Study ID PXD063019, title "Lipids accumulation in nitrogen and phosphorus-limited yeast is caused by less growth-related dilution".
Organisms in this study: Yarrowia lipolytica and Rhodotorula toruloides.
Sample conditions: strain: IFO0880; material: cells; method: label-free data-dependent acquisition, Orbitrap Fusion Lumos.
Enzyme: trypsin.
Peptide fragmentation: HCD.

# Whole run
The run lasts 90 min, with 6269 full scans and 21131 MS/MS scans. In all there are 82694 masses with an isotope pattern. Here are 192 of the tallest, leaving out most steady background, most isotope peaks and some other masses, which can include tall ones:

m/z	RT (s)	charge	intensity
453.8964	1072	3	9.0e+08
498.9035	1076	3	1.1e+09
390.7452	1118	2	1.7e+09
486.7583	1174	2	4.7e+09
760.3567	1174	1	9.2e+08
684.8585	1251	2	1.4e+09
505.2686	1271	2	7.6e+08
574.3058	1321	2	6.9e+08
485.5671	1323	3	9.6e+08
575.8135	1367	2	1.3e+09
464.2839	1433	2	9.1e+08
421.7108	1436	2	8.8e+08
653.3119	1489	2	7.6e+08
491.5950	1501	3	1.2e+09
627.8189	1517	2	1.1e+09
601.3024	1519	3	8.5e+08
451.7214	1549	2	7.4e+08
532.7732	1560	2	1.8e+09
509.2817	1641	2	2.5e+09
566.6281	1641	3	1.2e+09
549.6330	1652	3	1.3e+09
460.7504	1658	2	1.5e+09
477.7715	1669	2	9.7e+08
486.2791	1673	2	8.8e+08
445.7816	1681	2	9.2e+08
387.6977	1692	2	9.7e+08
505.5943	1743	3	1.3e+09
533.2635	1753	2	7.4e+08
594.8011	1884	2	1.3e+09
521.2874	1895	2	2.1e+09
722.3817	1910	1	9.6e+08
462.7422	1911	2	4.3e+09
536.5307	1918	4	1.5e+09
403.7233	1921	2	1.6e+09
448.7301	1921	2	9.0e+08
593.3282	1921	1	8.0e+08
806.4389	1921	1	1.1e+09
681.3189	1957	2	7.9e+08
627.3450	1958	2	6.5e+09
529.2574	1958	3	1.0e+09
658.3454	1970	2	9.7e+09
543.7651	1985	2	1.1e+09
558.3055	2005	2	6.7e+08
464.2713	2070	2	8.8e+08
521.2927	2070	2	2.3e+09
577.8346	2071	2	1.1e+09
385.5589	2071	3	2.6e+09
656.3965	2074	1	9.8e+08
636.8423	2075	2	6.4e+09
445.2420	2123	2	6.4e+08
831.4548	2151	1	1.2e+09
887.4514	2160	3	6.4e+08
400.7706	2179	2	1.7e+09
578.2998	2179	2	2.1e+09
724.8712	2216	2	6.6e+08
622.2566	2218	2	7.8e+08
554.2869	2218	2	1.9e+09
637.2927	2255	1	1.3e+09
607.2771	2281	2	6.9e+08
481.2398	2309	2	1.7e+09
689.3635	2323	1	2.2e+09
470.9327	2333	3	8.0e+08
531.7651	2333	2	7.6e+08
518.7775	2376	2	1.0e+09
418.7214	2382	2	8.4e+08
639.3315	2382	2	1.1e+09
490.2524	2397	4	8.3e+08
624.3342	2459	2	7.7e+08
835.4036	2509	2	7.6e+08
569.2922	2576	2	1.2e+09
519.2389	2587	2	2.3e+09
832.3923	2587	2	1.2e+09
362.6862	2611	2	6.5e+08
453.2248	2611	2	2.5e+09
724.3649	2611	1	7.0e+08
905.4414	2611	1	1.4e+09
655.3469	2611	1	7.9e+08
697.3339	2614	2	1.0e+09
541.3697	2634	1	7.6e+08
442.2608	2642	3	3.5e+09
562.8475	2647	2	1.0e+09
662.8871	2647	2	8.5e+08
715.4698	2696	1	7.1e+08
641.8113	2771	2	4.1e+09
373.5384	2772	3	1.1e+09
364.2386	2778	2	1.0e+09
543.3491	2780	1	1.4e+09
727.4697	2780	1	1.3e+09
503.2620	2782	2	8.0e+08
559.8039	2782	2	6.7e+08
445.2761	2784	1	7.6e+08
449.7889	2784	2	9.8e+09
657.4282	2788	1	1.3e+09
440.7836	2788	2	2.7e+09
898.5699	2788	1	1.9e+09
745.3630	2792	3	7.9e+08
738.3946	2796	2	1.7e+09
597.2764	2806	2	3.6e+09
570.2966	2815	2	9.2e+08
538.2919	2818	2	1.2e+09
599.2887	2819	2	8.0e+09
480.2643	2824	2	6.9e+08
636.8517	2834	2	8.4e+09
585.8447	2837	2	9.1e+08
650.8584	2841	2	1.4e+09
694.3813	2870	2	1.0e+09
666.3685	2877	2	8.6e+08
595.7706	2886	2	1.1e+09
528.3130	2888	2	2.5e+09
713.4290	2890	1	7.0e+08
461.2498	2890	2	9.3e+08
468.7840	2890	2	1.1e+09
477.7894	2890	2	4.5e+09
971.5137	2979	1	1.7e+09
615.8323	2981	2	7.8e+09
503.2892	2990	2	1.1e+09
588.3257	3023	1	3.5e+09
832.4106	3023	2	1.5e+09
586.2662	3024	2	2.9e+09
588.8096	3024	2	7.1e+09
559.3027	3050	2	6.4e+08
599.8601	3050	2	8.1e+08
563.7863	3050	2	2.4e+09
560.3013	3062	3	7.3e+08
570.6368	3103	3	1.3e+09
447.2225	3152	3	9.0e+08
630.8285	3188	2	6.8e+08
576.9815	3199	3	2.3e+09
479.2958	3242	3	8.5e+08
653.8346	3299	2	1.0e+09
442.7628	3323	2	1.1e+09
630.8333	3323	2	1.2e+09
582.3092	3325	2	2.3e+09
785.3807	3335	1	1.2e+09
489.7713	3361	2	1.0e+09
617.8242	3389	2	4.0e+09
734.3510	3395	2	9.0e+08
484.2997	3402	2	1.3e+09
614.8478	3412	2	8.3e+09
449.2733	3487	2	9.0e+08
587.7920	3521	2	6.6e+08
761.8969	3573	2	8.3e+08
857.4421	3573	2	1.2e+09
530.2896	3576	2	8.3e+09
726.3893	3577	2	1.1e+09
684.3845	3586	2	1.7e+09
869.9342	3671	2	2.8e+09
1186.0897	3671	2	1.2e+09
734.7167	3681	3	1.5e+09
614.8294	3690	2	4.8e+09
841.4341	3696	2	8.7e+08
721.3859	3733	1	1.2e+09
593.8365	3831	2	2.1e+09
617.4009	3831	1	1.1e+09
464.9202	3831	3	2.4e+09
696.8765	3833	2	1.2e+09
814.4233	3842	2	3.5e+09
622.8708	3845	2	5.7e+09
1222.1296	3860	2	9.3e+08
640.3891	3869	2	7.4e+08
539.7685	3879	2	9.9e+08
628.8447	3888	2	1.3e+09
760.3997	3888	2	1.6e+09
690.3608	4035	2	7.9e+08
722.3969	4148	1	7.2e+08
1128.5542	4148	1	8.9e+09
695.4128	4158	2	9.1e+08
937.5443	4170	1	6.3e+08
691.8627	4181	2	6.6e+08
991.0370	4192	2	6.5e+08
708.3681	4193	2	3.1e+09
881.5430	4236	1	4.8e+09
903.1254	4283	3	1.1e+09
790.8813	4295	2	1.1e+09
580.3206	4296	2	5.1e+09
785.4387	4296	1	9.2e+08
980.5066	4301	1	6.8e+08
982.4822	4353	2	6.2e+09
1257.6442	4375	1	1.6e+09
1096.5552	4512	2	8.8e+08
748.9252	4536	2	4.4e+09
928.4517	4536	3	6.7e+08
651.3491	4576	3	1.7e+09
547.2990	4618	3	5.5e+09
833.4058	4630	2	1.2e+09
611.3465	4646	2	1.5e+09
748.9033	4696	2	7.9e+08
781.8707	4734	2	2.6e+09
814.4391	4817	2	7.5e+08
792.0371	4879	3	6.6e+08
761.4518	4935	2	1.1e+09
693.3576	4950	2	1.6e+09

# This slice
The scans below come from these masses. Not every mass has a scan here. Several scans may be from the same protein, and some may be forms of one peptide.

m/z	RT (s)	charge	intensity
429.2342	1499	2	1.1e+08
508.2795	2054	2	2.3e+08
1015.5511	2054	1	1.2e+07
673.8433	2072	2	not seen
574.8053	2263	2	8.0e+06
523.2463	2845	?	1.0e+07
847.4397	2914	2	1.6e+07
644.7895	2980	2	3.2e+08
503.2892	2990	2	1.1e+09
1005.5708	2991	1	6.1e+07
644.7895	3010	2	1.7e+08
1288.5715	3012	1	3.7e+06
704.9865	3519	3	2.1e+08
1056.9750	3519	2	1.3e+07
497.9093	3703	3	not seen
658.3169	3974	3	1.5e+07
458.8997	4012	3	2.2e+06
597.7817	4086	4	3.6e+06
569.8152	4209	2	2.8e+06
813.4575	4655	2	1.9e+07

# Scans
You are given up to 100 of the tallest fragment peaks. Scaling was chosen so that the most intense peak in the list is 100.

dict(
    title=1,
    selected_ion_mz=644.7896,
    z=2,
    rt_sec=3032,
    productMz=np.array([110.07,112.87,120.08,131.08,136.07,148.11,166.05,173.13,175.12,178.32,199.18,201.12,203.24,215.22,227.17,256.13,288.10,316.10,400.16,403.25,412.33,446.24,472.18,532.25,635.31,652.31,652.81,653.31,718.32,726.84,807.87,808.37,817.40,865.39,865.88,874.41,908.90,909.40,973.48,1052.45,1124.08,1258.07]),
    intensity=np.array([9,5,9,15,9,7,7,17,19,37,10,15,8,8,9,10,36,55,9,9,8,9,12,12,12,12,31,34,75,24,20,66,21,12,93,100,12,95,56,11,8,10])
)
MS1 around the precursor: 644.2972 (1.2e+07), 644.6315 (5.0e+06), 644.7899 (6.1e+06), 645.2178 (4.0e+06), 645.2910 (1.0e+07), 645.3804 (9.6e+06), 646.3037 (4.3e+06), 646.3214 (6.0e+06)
Assignments:
y(1)	175.12
y(4)	532.25
y(5)	718.32
y(6)	817.40
y(7)	874.41
y(8)	973.48
b(2)	316.10
b(4)	472.18
a(2)	288.10
Likeliest peptide: SC(nem)VGVWQNDR
Confidence: 99%

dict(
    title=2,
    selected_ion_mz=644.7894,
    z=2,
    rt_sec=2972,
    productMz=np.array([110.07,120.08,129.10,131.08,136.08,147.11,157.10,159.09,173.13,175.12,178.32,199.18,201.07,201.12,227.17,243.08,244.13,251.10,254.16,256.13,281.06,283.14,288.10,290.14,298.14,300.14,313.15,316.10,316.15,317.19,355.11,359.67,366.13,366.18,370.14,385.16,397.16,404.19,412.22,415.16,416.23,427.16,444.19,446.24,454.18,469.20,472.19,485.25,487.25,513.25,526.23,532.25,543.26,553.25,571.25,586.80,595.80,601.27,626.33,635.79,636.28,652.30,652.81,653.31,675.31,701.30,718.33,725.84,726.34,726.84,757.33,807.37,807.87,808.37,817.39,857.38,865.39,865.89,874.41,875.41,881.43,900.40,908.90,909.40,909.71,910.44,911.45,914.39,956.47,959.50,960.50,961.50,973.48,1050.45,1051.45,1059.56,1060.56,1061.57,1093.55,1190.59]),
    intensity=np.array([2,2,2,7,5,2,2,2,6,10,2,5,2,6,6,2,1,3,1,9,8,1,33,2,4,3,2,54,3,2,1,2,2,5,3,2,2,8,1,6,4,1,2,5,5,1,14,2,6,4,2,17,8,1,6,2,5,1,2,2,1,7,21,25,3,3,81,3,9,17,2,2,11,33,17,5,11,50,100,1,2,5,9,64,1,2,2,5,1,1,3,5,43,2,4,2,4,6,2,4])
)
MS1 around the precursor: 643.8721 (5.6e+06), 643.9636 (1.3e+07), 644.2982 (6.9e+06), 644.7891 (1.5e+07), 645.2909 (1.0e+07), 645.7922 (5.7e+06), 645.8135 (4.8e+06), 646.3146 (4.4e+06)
Same precursor as scan 1. Shared peaks include that scan's b(2), b(4), y(1), y(4), y(5), y(6), y(7) and y(8).
Assignments:
y(1)	175.12
y(2)	290.14
y(3)	404.19
y(4)	532.25
y(5)	718.33
y(5)++	359.67
y(6)	817.39
y(7)	874.41
y(8)	973.48
y(8)++	487.25
y(9)++	601.27
b(2)	316.10
b(3)	415.16
b(4)	472.19
b(5)	571.25
b(6)	757.33
y(5)-NH3	701.30
y(7)-NH3	857.38
b(3)-H2O	397.16
b(4)-H2O	454.18
b(5)-H2O	553.25
a(2)	288.10
a(4)	444.19
a(5)	543.26
p-H2O++	635.79
p-NH3++	636.28
internal VG-CO	129.10
internal VG	157.10
internal C(nem)VG	385.16
imm W	159.09
Likeliest peptide: SC(nem)VGVWQNDR
Confidence: 99%

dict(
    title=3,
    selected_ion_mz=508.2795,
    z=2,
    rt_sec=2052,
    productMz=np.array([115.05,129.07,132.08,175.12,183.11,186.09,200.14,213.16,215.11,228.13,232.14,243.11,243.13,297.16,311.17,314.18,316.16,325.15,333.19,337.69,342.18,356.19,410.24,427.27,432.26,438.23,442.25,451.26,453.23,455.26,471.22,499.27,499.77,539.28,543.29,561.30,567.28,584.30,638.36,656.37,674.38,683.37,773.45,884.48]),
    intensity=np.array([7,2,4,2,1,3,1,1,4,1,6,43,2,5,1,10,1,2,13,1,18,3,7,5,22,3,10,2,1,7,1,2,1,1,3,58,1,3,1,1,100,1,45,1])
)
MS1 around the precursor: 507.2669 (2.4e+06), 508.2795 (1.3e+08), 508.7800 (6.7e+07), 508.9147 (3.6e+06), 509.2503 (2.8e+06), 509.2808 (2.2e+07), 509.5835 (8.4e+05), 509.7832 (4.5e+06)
Assignments:
y(1)	175.12
y(2)	232.14
y(3)	333.19
y(4)	432.26
y(5)	561.30
y(6)	674.38
y(6)++	337.69
y(7)	773.45
y(8)++	451.26
b(2)	115.05
b(3)	243.11
b(4)	342.18
b(5)	455.26
b(6)	584.30
b(7)	683.37
y(3)-NH3	316.16
y(5)-H2O	543.29
y(6)-H2O	656.37
y(8)-NH3	884.48
y(8)-H2O++	442.25
b(4)-NH3	325.15
b(5)-NH3	438.23
b(6)-NH3	567.28
a(3)	215.11
a(4)	314.18
a(5)	427.27
p-H2O++	499.27
p-NH3++	499.77
internal GQ	186.09
internal QV-CO	200.14
internal VL	213.16
internal QV	228.13
internal LE	243.13
Likeliest peptide: GGQVLEVTGR
Confidence: 99%

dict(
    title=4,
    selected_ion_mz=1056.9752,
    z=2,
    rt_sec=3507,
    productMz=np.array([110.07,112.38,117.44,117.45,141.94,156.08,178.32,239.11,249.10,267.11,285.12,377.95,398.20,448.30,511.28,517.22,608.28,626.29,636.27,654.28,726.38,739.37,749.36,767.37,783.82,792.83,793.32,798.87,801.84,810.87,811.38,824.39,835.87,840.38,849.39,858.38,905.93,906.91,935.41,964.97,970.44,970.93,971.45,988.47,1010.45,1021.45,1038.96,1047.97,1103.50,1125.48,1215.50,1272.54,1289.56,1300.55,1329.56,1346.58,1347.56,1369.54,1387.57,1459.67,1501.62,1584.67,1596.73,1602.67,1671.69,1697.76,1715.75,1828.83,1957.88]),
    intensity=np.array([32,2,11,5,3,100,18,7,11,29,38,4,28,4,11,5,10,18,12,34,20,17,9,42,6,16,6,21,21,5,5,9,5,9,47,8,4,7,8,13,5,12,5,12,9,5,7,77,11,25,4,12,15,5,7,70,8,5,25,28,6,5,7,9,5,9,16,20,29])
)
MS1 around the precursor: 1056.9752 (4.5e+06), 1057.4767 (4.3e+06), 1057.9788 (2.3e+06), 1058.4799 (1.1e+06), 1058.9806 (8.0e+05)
Assignments:
y(1)	156.08
y(2)	285.12
y(3)	398.20
y(4)	511.28
y(6)	726.38
y(8)	988.47
y(9)	1103.50
y(11)	1289.56
y(12)	1346.58
y(13)	1459.67
y(14)	1596.73
y(14)++	798.87
y(15)	1697.76
y(15)++	849.39
y(16)++	906.91
y(17)++	935.41
y(18)++	970.93
y(19)++	1021.45
b(6)	517.22
b(7)	654.28
b(8)	767.37
b(9)	824.39
b(11)	1010.45
b(12)	1125.48
b(13)	1272.54
b(14)	1387.57
b(15)	1501.62
b(16)	1602.67
b(16)++	801.84
b(17)	1715.75
b(17)++	858.38
b(18)	1828.83
b(19)	1957.88
y(2)-H2O	267.11
y(8)-NH3	971.45
y(10)-NH3	1215.50
y(12)-NH3	1329.56
y(15)-H2O++	840.38
b(7)-H2O	636.27
b(8)-H2O	749.36
b(14)-H2O	1369.54
b(16)-H2O	1584.67
b(16)-H2O++	792.83
b(16)-NH3++	793.32
b(19)-H2O++	970.44
a(7)	626.29
a(8)	739.37
p-H2O++	1047.97
internal TH	239.11
imm H	110.07
Likeliest peptide: ATAGDTHLGGEDFDNTLLEH
Confidence: 99%

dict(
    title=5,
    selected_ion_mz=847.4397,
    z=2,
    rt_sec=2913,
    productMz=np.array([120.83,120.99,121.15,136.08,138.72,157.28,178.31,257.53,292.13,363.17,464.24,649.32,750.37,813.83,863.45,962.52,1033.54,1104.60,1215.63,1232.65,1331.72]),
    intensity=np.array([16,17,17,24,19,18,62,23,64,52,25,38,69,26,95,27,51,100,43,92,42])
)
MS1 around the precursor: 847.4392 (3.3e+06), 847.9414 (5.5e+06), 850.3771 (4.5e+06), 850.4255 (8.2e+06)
Assignments:
y(4)	464.24
y(6)	649.32
y(7)	750.37
y(8)	863.45
y(9)	962.52
y(10)	1033.54
y(11)	1104.60
y(12)	1232.65
b(3)	292.13
b(4)	363.17
b(14)	1331.72
y(12)-NH3	1215.63
imm Y	136.08
Likeliest peptide: YGAAVQAAVLTGQTSEK
Confidence: 99%

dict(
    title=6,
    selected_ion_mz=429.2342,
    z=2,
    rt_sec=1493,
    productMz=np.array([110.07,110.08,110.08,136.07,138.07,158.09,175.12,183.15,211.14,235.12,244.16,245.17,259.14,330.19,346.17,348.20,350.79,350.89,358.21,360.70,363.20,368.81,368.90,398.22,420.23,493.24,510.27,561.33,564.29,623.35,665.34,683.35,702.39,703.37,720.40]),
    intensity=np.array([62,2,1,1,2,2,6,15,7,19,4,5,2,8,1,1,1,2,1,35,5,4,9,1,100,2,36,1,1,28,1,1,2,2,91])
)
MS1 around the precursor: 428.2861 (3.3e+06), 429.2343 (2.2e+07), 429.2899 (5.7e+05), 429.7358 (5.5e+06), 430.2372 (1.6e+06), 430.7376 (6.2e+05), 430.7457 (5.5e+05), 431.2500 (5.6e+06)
Assignments:
y(1)	175.12
y(3)	363.20
y(4)	510.27
y(5)	623.35
y(6)	720.40
y(6)++	360.70
b(2)	235.12
b(3)	348.20
b(6)	683.35
y(1)-NH3	158.09
y(2)-NH3	259.14
y(3)-NH3	346.17
y(4)-NH3	493.24
y(6)-H2O	702.39
y(6)-NH3	703.37
b(3)-H2O	330.19
b(5)-H2O	564.29
b(6)-H2O	665.34
p-H2O++	420.23
internal PI-CO	183.15
internal PI	211.14
internal PIF	358.21
imm H	110.07
Likeliest peptide: HPIFSTR
Confidence: 99%

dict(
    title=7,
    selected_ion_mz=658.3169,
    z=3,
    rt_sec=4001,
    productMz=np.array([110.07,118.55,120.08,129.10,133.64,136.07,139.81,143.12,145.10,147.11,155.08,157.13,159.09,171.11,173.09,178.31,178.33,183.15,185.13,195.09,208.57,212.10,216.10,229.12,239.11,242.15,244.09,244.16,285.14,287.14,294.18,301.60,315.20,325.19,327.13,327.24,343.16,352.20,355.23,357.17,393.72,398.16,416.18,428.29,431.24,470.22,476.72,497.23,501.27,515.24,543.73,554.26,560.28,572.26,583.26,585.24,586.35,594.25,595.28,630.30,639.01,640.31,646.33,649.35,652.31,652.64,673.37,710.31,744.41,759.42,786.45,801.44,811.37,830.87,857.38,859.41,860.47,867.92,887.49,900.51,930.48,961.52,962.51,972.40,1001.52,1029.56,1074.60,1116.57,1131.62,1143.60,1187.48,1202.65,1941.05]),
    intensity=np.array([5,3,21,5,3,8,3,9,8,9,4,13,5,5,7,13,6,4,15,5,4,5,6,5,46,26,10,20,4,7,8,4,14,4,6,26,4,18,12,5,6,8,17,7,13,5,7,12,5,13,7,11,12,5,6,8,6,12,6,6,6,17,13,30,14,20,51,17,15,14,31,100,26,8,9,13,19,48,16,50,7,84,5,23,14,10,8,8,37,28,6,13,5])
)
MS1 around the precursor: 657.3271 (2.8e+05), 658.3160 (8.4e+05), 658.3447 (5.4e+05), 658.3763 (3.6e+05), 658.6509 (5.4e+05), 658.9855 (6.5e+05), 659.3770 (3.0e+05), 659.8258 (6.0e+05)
Assignments:
y(1)	147.11
y(2)	294.18
y(3)	431.24
y(4)	560.28
y(5)	673.37
y(6)	786.45
y(6)++	393.72
y(7)	887.49
y(8)	1001.52
y(8)++	501.27
y(9)	1116.57
y(14)++	811.37
y(15)++	867.92
b(2)	239.11
b(3)	352.20
b(6)	595.28
b(7)	710.31
b(8)	857.38
b(9)	972.40
b(10)++	543.73
b(11)	1187.48
b(11)++	594.25
y(1)-H2O	129.10
y(15)-NH3++	859.41
b(11)-H2O++	585.24
p-H2O+++	652.31
p-NH3+++	652.64
internal GGE	244.09
imm H	110.07
imm F	120.08
Likeliest peptide: THLGGEDFDNTLLEHFK
Confidence: 99%

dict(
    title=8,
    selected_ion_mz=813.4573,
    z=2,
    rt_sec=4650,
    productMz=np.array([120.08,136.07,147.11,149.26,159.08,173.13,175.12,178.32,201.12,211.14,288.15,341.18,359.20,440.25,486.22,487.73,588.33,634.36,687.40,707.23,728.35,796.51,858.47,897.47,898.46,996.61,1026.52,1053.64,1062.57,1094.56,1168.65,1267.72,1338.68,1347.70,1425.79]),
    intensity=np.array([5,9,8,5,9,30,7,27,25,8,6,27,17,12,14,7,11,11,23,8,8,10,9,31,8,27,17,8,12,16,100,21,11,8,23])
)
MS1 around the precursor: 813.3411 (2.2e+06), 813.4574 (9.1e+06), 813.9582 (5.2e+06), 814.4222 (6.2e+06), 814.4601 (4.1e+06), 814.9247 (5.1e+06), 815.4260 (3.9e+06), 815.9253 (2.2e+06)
Assignments:
y(1)	147.11
y(5)	588.33
y(6)	687.40
y(9)	996.61
y(10)	1053.64
y(11)	1168.65
y(12)	1267.72
y(12)++	634.36
y(14)	1425.79
b(2)	201.12
b(3)	288.15
b(4)	359.20
b(4)-H2O	341.18
b(5)-H2O	440.25
a(2)	173.13
internal SA	159.08
internal PL	211.14
Likeliest peptide: TVSAVN(deam)GPLVVLDNVK
Confidence: 99%

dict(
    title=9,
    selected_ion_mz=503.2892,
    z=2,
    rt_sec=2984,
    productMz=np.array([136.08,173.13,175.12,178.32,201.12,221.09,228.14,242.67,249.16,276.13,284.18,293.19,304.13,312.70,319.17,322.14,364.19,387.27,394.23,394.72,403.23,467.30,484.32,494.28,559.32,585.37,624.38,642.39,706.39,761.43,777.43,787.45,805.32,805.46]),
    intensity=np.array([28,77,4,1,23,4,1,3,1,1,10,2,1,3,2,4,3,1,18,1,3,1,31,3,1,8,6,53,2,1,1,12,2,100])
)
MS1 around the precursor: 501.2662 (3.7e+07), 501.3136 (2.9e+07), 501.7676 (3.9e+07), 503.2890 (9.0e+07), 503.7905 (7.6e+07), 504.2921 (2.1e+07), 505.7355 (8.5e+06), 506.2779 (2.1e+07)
Assignments:
y(1)	175.12
y(3)	387.27
y(4)	484.32
y(4)++	242.67
y(5)	585.37
y(5)++	293.19
y(6)	642.39
y(7)	805.46
y(7)++	403.23
b(2)	201.12
b(3)	364.19
y(4)-NH3	467.30
y(5)-H2O++	284.18
y(6)-H2O	624.38
y(6)-H2O++	312.70
y(7)-H2O	787.45
y(7)-H2O++	394.23
y(7)-NH3++	394.72
a(2)	173.13
internal YG	221.09
internal YGT-H2O	304.13
internal YGT	322.14
imm Y	136.08
Likeliest peptide: SLYGTPVLR
Confidence: 99%

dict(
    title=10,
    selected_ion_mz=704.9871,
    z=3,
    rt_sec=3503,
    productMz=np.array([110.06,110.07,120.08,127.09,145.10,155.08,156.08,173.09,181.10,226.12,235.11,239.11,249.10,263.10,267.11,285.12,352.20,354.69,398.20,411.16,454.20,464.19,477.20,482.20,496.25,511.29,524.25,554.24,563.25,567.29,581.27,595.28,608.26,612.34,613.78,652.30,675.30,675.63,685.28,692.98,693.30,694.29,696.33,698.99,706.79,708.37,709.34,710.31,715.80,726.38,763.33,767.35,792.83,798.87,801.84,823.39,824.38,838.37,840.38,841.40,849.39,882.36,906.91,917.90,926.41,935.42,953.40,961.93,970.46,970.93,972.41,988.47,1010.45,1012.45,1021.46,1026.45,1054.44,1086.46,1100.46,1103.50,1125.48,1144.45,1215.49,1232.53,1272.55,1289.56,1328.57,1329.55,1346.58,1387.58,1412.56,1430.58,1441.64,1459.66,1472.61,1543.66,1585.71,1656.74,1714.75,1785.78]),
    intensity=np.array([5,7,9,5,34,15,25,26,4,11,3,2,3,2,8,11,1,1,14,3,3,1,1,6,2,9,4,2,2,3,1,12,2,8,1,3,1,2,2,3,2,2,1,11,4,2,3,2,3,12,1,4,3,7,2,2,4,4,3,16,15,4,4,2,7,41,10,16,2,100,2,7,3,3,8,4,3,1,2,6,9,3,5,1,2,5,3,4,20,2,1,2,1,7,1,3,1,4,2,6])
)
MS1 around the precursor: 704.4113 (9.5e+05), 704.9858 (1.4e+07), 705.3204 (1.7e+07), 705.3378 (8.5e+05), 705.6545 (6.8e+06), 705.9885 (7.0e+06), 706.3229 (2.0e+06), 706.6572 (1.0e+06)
Same neutral mass as scan 4, at another charge and at about the same time. Recurring here: scan 4's y(12), y(13), y(14)++, y(15)++, y(16)++, y(17)++, y(18)++ and y(19)++.
Assignments:
y(1)	156.08
y(2)	285.12
y(3)	398.20
y(4)	511.29
y(5)	612.34
y(6)	726.38
y(7)	841.40
y(8)	988.47
y(9)	1103.50
y(10)	1232.53
y(11)	1289.56
y(12)	1346.58
y(13)	1459.66
y(14)++	798.87
y(15)++	849.39
y(16)++	906.91
y(17)++	935.42
y(18)++	970.93
y(19)++	1021.46
b(2)	173.09
b(9)	824.38
b(11)	1010.45
b(12)	1125.48
b(12)++	563.25
b(13)	1272.55
b(14)	1387.58
b(14)++	694.29
b(16)++	801.84
y(2)-H2O	267.11
y(6)-H2O	708.37
y(6)-H2O++	354.69
y(7)-H2O	823.39
y(8)-H2O	970.46
y(9)-NH3	1086.46
y(10)-NH3++	608.26
y(12)-H2O	1328.57
y(12)-NH3	1329.55
y(15)-H2O++	840.38
y(17)-H2O++	926.41
y(18)-H2O++	961.93
y(19)-H2O++	1012.45
b(2)-H2O	155.08
b(3)-H2O	226.12
b(12)-H2O++	554.24
b(14)-H2O++	685.28
b(16)-H2O++	792.83
a(2)	145.10
p-H2O+++	698.99
internal DF-CO	235.11
internal TH	239.11
internal DF	263.10
internal THL	352.20
internal GDTH	411.16
imm H	110.07
imm F	120.08
Likeliest peptide: ATAGDTHLGGEDFDNTLLEH
Confidence: 99%

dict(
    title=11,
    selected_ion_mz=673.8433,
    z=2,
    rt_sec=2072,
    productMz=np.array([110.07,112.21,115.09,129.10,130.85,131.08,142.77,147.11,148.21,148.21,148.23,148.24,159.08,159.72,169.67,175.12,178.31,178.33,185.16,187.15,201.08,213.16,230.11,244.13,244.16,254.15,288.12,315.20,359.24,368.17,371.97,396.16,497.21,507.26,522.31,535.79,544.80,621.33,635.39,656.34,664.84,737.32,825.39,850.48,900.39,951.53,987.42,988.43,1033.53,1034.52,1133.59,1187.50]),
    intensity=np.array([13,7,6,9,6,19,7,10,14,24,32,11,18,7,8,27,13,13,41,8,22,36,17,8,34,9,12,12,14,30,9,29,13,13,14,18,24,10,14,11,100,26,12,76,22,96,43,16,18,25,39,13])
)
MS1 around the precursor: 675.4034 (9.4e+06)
Assignments:
y(1)	175.12
y(3)	359.24
y(4)	522.31
y(5)	635.39
y(7)	850.48
y(8)	951.53
y(9)++	544.80
b(5)	396.16
b(6)	497.21
b(9)	825.39
b(10)	988.43
y(9)-H2O++	535.79
y(12)-H2O++	621.33
a(5)	368.17
p-H2O++	664.84
imm H	110.07
Likeliest peptide: SGGGHTSQLYALR
Confidence: 99%

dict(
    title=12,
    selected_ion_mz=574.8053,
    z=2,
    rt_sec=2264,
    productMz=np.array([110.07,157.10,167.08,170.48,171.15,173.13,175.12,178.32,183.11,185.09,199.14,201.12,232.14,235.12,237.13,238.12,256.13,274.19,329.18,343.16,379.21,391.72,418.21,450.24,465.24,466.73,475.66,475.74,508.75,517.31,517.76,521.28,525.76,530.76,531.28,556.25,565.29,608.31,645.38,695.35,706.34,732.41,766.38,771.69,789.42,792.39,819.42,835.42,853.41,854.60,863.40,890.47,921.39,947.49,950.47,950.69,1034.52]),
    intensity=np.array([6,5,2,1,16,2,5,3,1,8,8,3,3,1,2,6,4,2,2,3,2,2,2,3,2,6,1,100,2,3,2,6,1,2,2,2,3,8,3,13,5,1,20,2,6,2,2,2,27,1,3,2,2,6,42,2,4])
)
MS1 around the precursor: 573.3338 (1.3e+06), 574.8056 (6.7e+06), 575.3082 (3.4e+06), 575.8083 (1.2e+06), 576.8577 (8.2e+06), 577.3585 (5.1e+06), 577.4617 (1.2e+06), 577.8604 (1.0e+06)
Assignments:
y(1)	175.12
y(2)	232.14
y(3)	379.21
y(4)	450.24
y(5)	521.28
y(6)	608.31
y(7)	695.35
y(8)	766.38
y(9)	853.41
y(10)	950.47
y(10)++	475.74
b(2)	199.14
y(10)-H2O++	466.73
a(2)	171.15
internal PS-CO	157.10
internal PS-H2O	167.08
internal PS	185.09
internal PSA-H2O	238.12
internal PSA	256.13
internal PSAS	343.16
Likeliest peptide: VVPSASSAAFGR
Confidence: 99%

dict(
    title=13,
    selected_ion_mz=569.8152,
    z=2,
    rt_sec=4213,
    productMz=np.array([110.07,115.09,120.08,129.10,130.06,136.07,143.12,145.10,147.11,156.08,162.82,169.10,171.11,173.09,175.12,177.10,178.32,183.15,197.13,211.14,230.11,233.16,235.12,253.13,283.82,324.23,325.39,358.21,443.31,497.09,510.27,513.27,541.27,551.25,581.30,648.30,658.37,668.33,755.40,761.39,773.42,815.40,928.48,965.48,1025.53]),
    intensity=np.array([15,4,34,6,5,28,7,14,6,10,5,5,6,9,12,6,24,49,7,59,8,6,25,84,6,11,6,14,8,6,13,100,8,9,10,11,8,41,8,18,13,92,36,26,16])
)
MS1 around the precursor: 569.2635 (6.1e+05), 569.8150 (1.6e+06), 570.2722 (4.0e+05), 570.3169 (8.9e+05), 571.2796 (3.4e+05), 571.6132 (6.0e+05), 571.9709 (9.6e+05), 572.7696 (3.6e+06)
Assignments:
y(1)	156.08
y(2)	253.13
y(5)	510.27
y(6)	581.30
y(7)	668.33
y(8)	815.40
y(9)	928.48
y(10)	1025.53
y(10)++	513.27
b(2)	211.14
b(3)	324.23
b(8)	773.42
y(2)-H2O	235.12
b(8)-H2O	755.40
a(2)	183.15
internal GL-CO	143.12
internal GL	171.11
internal PIF	358.21
imm H	110.07
imm F	120.08
Likeliest peptide: IPIFSASGLPH
Confidence: 99%

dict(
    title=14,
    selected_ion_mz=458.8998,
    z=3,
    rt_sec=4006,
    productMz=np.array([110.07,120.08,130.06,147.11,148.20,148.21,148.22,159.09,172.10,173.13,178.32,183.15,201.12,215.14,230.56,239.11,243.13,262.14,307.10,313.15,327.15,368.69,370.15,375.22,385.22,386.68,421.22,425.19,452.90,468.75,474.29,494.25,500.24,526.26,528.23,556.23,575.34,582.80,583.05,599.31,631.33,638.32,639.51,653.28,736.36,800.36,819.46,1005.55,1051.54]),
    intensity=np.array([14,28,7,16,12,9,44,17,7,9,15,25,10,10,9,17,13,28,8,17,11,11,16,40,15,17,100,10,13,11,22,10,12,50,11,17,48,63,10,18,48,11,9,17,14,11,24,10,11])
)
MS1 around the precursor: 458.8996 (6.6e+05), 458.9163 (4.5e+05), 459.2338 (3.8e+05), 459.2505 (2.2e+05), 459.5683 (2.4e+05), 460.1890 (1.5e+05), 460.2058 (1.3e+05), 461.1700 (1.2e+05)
Assignments:
y(1)	147.11
y(2)	262.14
y(3)	375.22
y(4)	474.29
y(5)	575.34
y(7)	819.46
y(8)	1005.55
b(3)	370.15
b(4)	556.23
b(5)	653.28
b(5)++	327.15
b(6)	800.36
p-H2O+++	452.90
internal THW	425.19
imm H	110.07
imm F	120.08
imm W	159.09
Likeliest peptide: MTHWPFTVIDK
Confidence: 99%

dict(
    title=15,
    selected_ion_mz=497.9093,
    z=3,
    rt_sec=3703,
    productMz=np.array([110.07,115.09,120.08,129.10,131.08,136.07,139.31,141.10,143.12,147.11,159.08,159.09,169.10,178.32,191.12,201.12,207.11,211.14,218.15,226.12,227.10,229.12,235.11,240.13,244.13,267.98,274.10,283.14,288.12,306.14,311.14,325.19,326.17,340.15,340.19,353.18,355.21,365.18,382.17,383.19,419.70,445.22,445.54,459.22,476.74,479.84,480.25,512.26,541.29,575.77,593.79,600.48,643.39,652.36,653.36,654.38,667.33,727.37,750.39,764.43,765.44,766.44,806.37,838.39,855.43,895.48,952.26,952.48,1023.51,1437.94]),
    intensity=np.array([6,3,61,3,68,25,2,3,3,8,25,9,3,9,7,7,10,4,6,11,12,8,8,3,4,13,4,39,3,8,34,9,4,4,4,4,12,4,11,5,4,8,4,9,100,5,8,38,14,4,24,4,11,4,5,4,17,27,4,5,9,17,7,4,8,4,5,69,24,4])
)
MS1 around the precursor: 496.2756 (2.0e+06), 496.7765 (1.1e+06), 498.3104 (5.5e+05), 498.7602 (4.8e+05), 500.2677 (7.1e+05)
Assignments:
y(1)	147.11
y(2)	218.15
y(3)	355.21
y(4)	541.29
y(5)	727.37
y(6)	855.43
y(7)	952.48
y(7)++	476.74
y(8)	1023.51
y(8)++	512.26
y(9)++	593.79
y(10)++	667.33
y(10)+++	445.22
b(2)	159.08
b(3)	306.14
y(1)-H2O	129.10
y(2)-NH3	201.12
y(6)-NH3	838.39
y(6)-NH3++	419.70
a(2)	131.08
internal AP-CO	141.10
internal AP	169.10
internal YA-CO	207.11
internal PQ	226.12
internal YA	235.11
internal FY-CO	283.14
internal FY	311.14
internal AFY	382.17
internal PQWWHA	806.37
imm H	110.07
imm F	120.08
imm Y	136.07
imm W	159.09
Likeliest peptide: SAFYAPQWWHAK
Confidence: 99%

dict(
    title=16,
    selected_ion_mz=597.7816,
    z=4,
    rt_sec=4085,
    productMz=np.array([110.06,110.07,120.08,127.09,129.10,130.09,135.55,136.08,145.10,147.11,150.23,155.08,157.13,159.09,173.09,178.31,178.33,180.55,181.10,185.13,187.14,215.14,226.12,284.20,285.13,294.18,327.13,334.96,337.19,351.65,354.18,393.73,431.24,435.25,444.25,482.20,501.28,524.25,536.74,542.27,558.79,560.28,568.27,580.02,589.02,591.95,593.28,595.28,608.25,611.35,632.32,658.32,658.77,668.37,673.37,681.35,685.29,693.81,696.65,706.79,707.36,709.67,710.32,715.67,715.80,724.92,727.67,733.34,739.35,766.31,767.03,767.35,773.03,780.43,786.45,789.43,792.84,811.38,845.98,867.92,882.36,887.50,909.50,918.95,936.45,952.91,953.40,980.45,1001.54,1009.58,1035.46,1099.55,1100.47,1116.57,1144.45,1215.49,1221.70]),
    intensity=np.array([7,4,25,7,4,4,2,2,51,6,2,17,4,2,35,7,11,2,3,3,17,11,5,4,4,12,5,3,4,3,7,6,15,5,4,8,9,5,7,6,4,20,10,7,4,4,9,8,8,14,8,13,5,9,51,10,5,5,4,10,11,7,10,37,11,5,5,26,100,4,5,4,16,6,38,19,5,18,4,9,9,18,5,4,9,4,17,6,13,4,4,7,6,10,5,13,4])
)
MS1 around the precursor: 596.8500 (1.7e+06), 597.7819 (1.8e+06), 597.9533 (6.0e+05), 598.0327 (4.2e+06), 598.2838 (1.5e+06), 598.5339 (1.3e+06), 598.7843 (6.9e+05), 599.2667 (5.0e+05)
Against scan 10, the neutral mass is about 275.16 Da heavier. The peaks in common include that scan's b(2). Shifted by that mass: scan 10's y(1) to 431.24 (y(3) here), y(2) to 560.28 (y(4) here), y(3) to 673.37 (y(5) here), y(4) to 786.45 (y(6) here), y(5) to 887.50 (y(7) here).
Assignments:
y(1)	147.11
y(2)	294.18
y(3)	431.24
y(4)	560.28
y(5)	673.37
y(5)++	337.19
y(6)	786.45
y(6)++	393.73
y(7)	887.50
y(7)++	444.25
y(8)	1001.54
y(8)++	501.28
y(9)	1116.57
y(9)++	558.79
y(10)++	632.32
y(14)++	811.38
y(15)++	867.92
y(16)++	936.45
y(17)+++	658.32
y(18)+++	696.65
y(19)+++	715.67
y(20)+++	739.35
y(21)+++	773.03
y(21)++++	580.02
b(2)	173.09
y(1)-H2O	129.10
y(1)-NH3	130.09
y(4)-H2O	542.27
y(7)-H2O++	435.25
y(9)-NH3	1099.55
b(2)-H2O	155.08
b(3)-H2O	226.12
b(14)-H2O++	685.29
b(16)-H2O++	792.84
a(2)	145.10
p-H2O++++	593.28
internal TL-CO	187.14
internal TL	215.14
internal HF	285.13
imm H	110.07
imm F	120.08
Likeliest peptide: ATAGDTHLGGEDFDNTLLEHFK
Confidence: 99%

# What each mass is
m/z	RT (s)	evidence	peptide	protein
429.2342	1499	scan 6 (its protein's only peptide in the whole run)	HPIFSTR	RHTO0S06e06876g1_1 (A0A061AX82) (rests on one peptide)
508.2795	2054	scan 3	GGQVLEVTGR	Vacuolar proton pump subunit B (A0A061BL90)
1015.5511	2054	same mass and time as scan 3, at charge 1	GGQVLEVTGR	Vacuolar proton pump subunit B (A0A061BL90)
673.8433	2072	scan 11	SGGGHTSQLYALR	BY PROTMAP: gi|472581130|gb|EMS18879.1| 40S ribosomal protein s16 [Rhodosporidium toruloides NP11] gi|647402775|emb|CDR48975.1| RHTO0S22e00452g1_1 [Rhodosporidium toruloides] (A0A0K3CQR8)
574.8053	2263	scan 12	VVPSASSAAFGR	IPT/TIG domain-containing protein (A0A0K3CN29)
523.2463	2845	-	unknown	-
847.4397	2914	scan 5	YGAAVQAAVLTGQTSEK	non-chaperonin molecular chaperone ATPase (A0A0K3CKS4)
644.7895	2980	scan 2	SC(nem)VGVWQNDR	non-chaperonin molecular chaperone ATPase (A0A0K3CKS4)
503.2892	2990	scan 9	SLYGTPVLR	BY PROTMAP: gi|472581130|gb|EMS18879.1| 40S ribosomal protein s16 [Rhodosporidium toruloides NP11] gi|647402775|emb|CDR48975.1| RHTO0S22e00452g1_1 [Rhodosporidium toruloides] (A0A0K3CQR8)
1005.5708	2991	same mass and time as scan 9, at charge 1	SLYGTPVLR	BY PROTMAP: gi|472581130|gb|EMS18879.1| 40S ribosomal protein s16 [Rhodosporidium toruloides NP11] gi|647402775|emb|CDR48975.1| RHTO0S22e00452g1_1 [Rhodosporidium toruloides] (A0A0K3CQR8)
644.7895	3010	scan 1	SC(nem)VGVWQNDR	non-chaperonin molecular chaperone ATPase (A0A0K3CKS4)
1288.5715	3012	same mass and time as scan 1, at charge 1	SC(nem)VGVWQNDR	non-chaperonin molecular chaperone ATPase (A0A0K3CKS4)
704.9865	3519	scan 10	ATAGDTHLGGEDFDNTLLEH	non-chaperonin molecular chaperone ATPase (A0A0K3CKS4)
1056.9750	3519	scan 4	ATAGDTHLGGEDFDNTLLEH	non-chaperonin molecular chaperone ATPase (A0A0K3CKS4)
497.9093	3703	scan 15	SAFYAPQWWHAK	IPT/TIG domain-containing protein (A0A0K3CN29)
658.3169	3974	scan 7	THLGGEDFDNTLLEHFK	non-chaperonin molecular chaperone ATPase (A0A0K3CKS4)
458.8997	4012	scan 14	MTHWPFTVIDK	non-chaperonin molecular chaperone ATPase (A0A0K3CKS4)
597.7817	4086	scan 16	ATAGDTHLGGEDFDNTLLEHFK	non-chaperonin molecular chaperone ATPase (A0A0K3CKS4)
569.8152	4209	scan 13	IPIFSASGLPH	Vacuolar proton pump subunit B (A0A061BL90)
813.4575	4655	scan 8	TVSAVN(deam)GPLVVLDNVK	Vacuolar proton pump subunit B (A0A061BL90)

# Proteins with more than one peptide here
- Scans 1, 2, 4, 5, 7, 10, 14 and 16: 6 peptides of non-chaperonin molecular chaperone ATPase (FGENESH: predicted gene_9.267, A0A0K3CKS4). These scans cover residues 33-42, 104-114, 241-262 and 391-407 of its 629 residues.
- Scans 3, 8 and 13: 3 peptides of Vacuolar proton pump subunit B (RHTO0S_20e00298g, A0A061BL90). These scans cover residues 35-50, 69-78 and 175-185 of its 517 residues.
- Scans 9 and 11: 2 peptides of BY PROTMAP: gi|472581130|gb|EMS18879.1| 40S ribosomal protein s16 [Rhodosporidium toruloides NP11] gi|647402775|emb|CDR48975.1| RHTO0S22e00452g1_1 [Rhodosporidium toruloides] (FGENESH: predicted gene_15.194, A0A0K3CQR8). These scans cover residues 37-45 and 79-91 of its 152 residues.
- Scans 12 and 15: 2 peptides of IPT/TIG domain-containing protein (FGENESH: predicted gene_11.227, A0A0K3CN29). These scans cover residues 1297-1308 and 1527-1538 of its 1663 residues.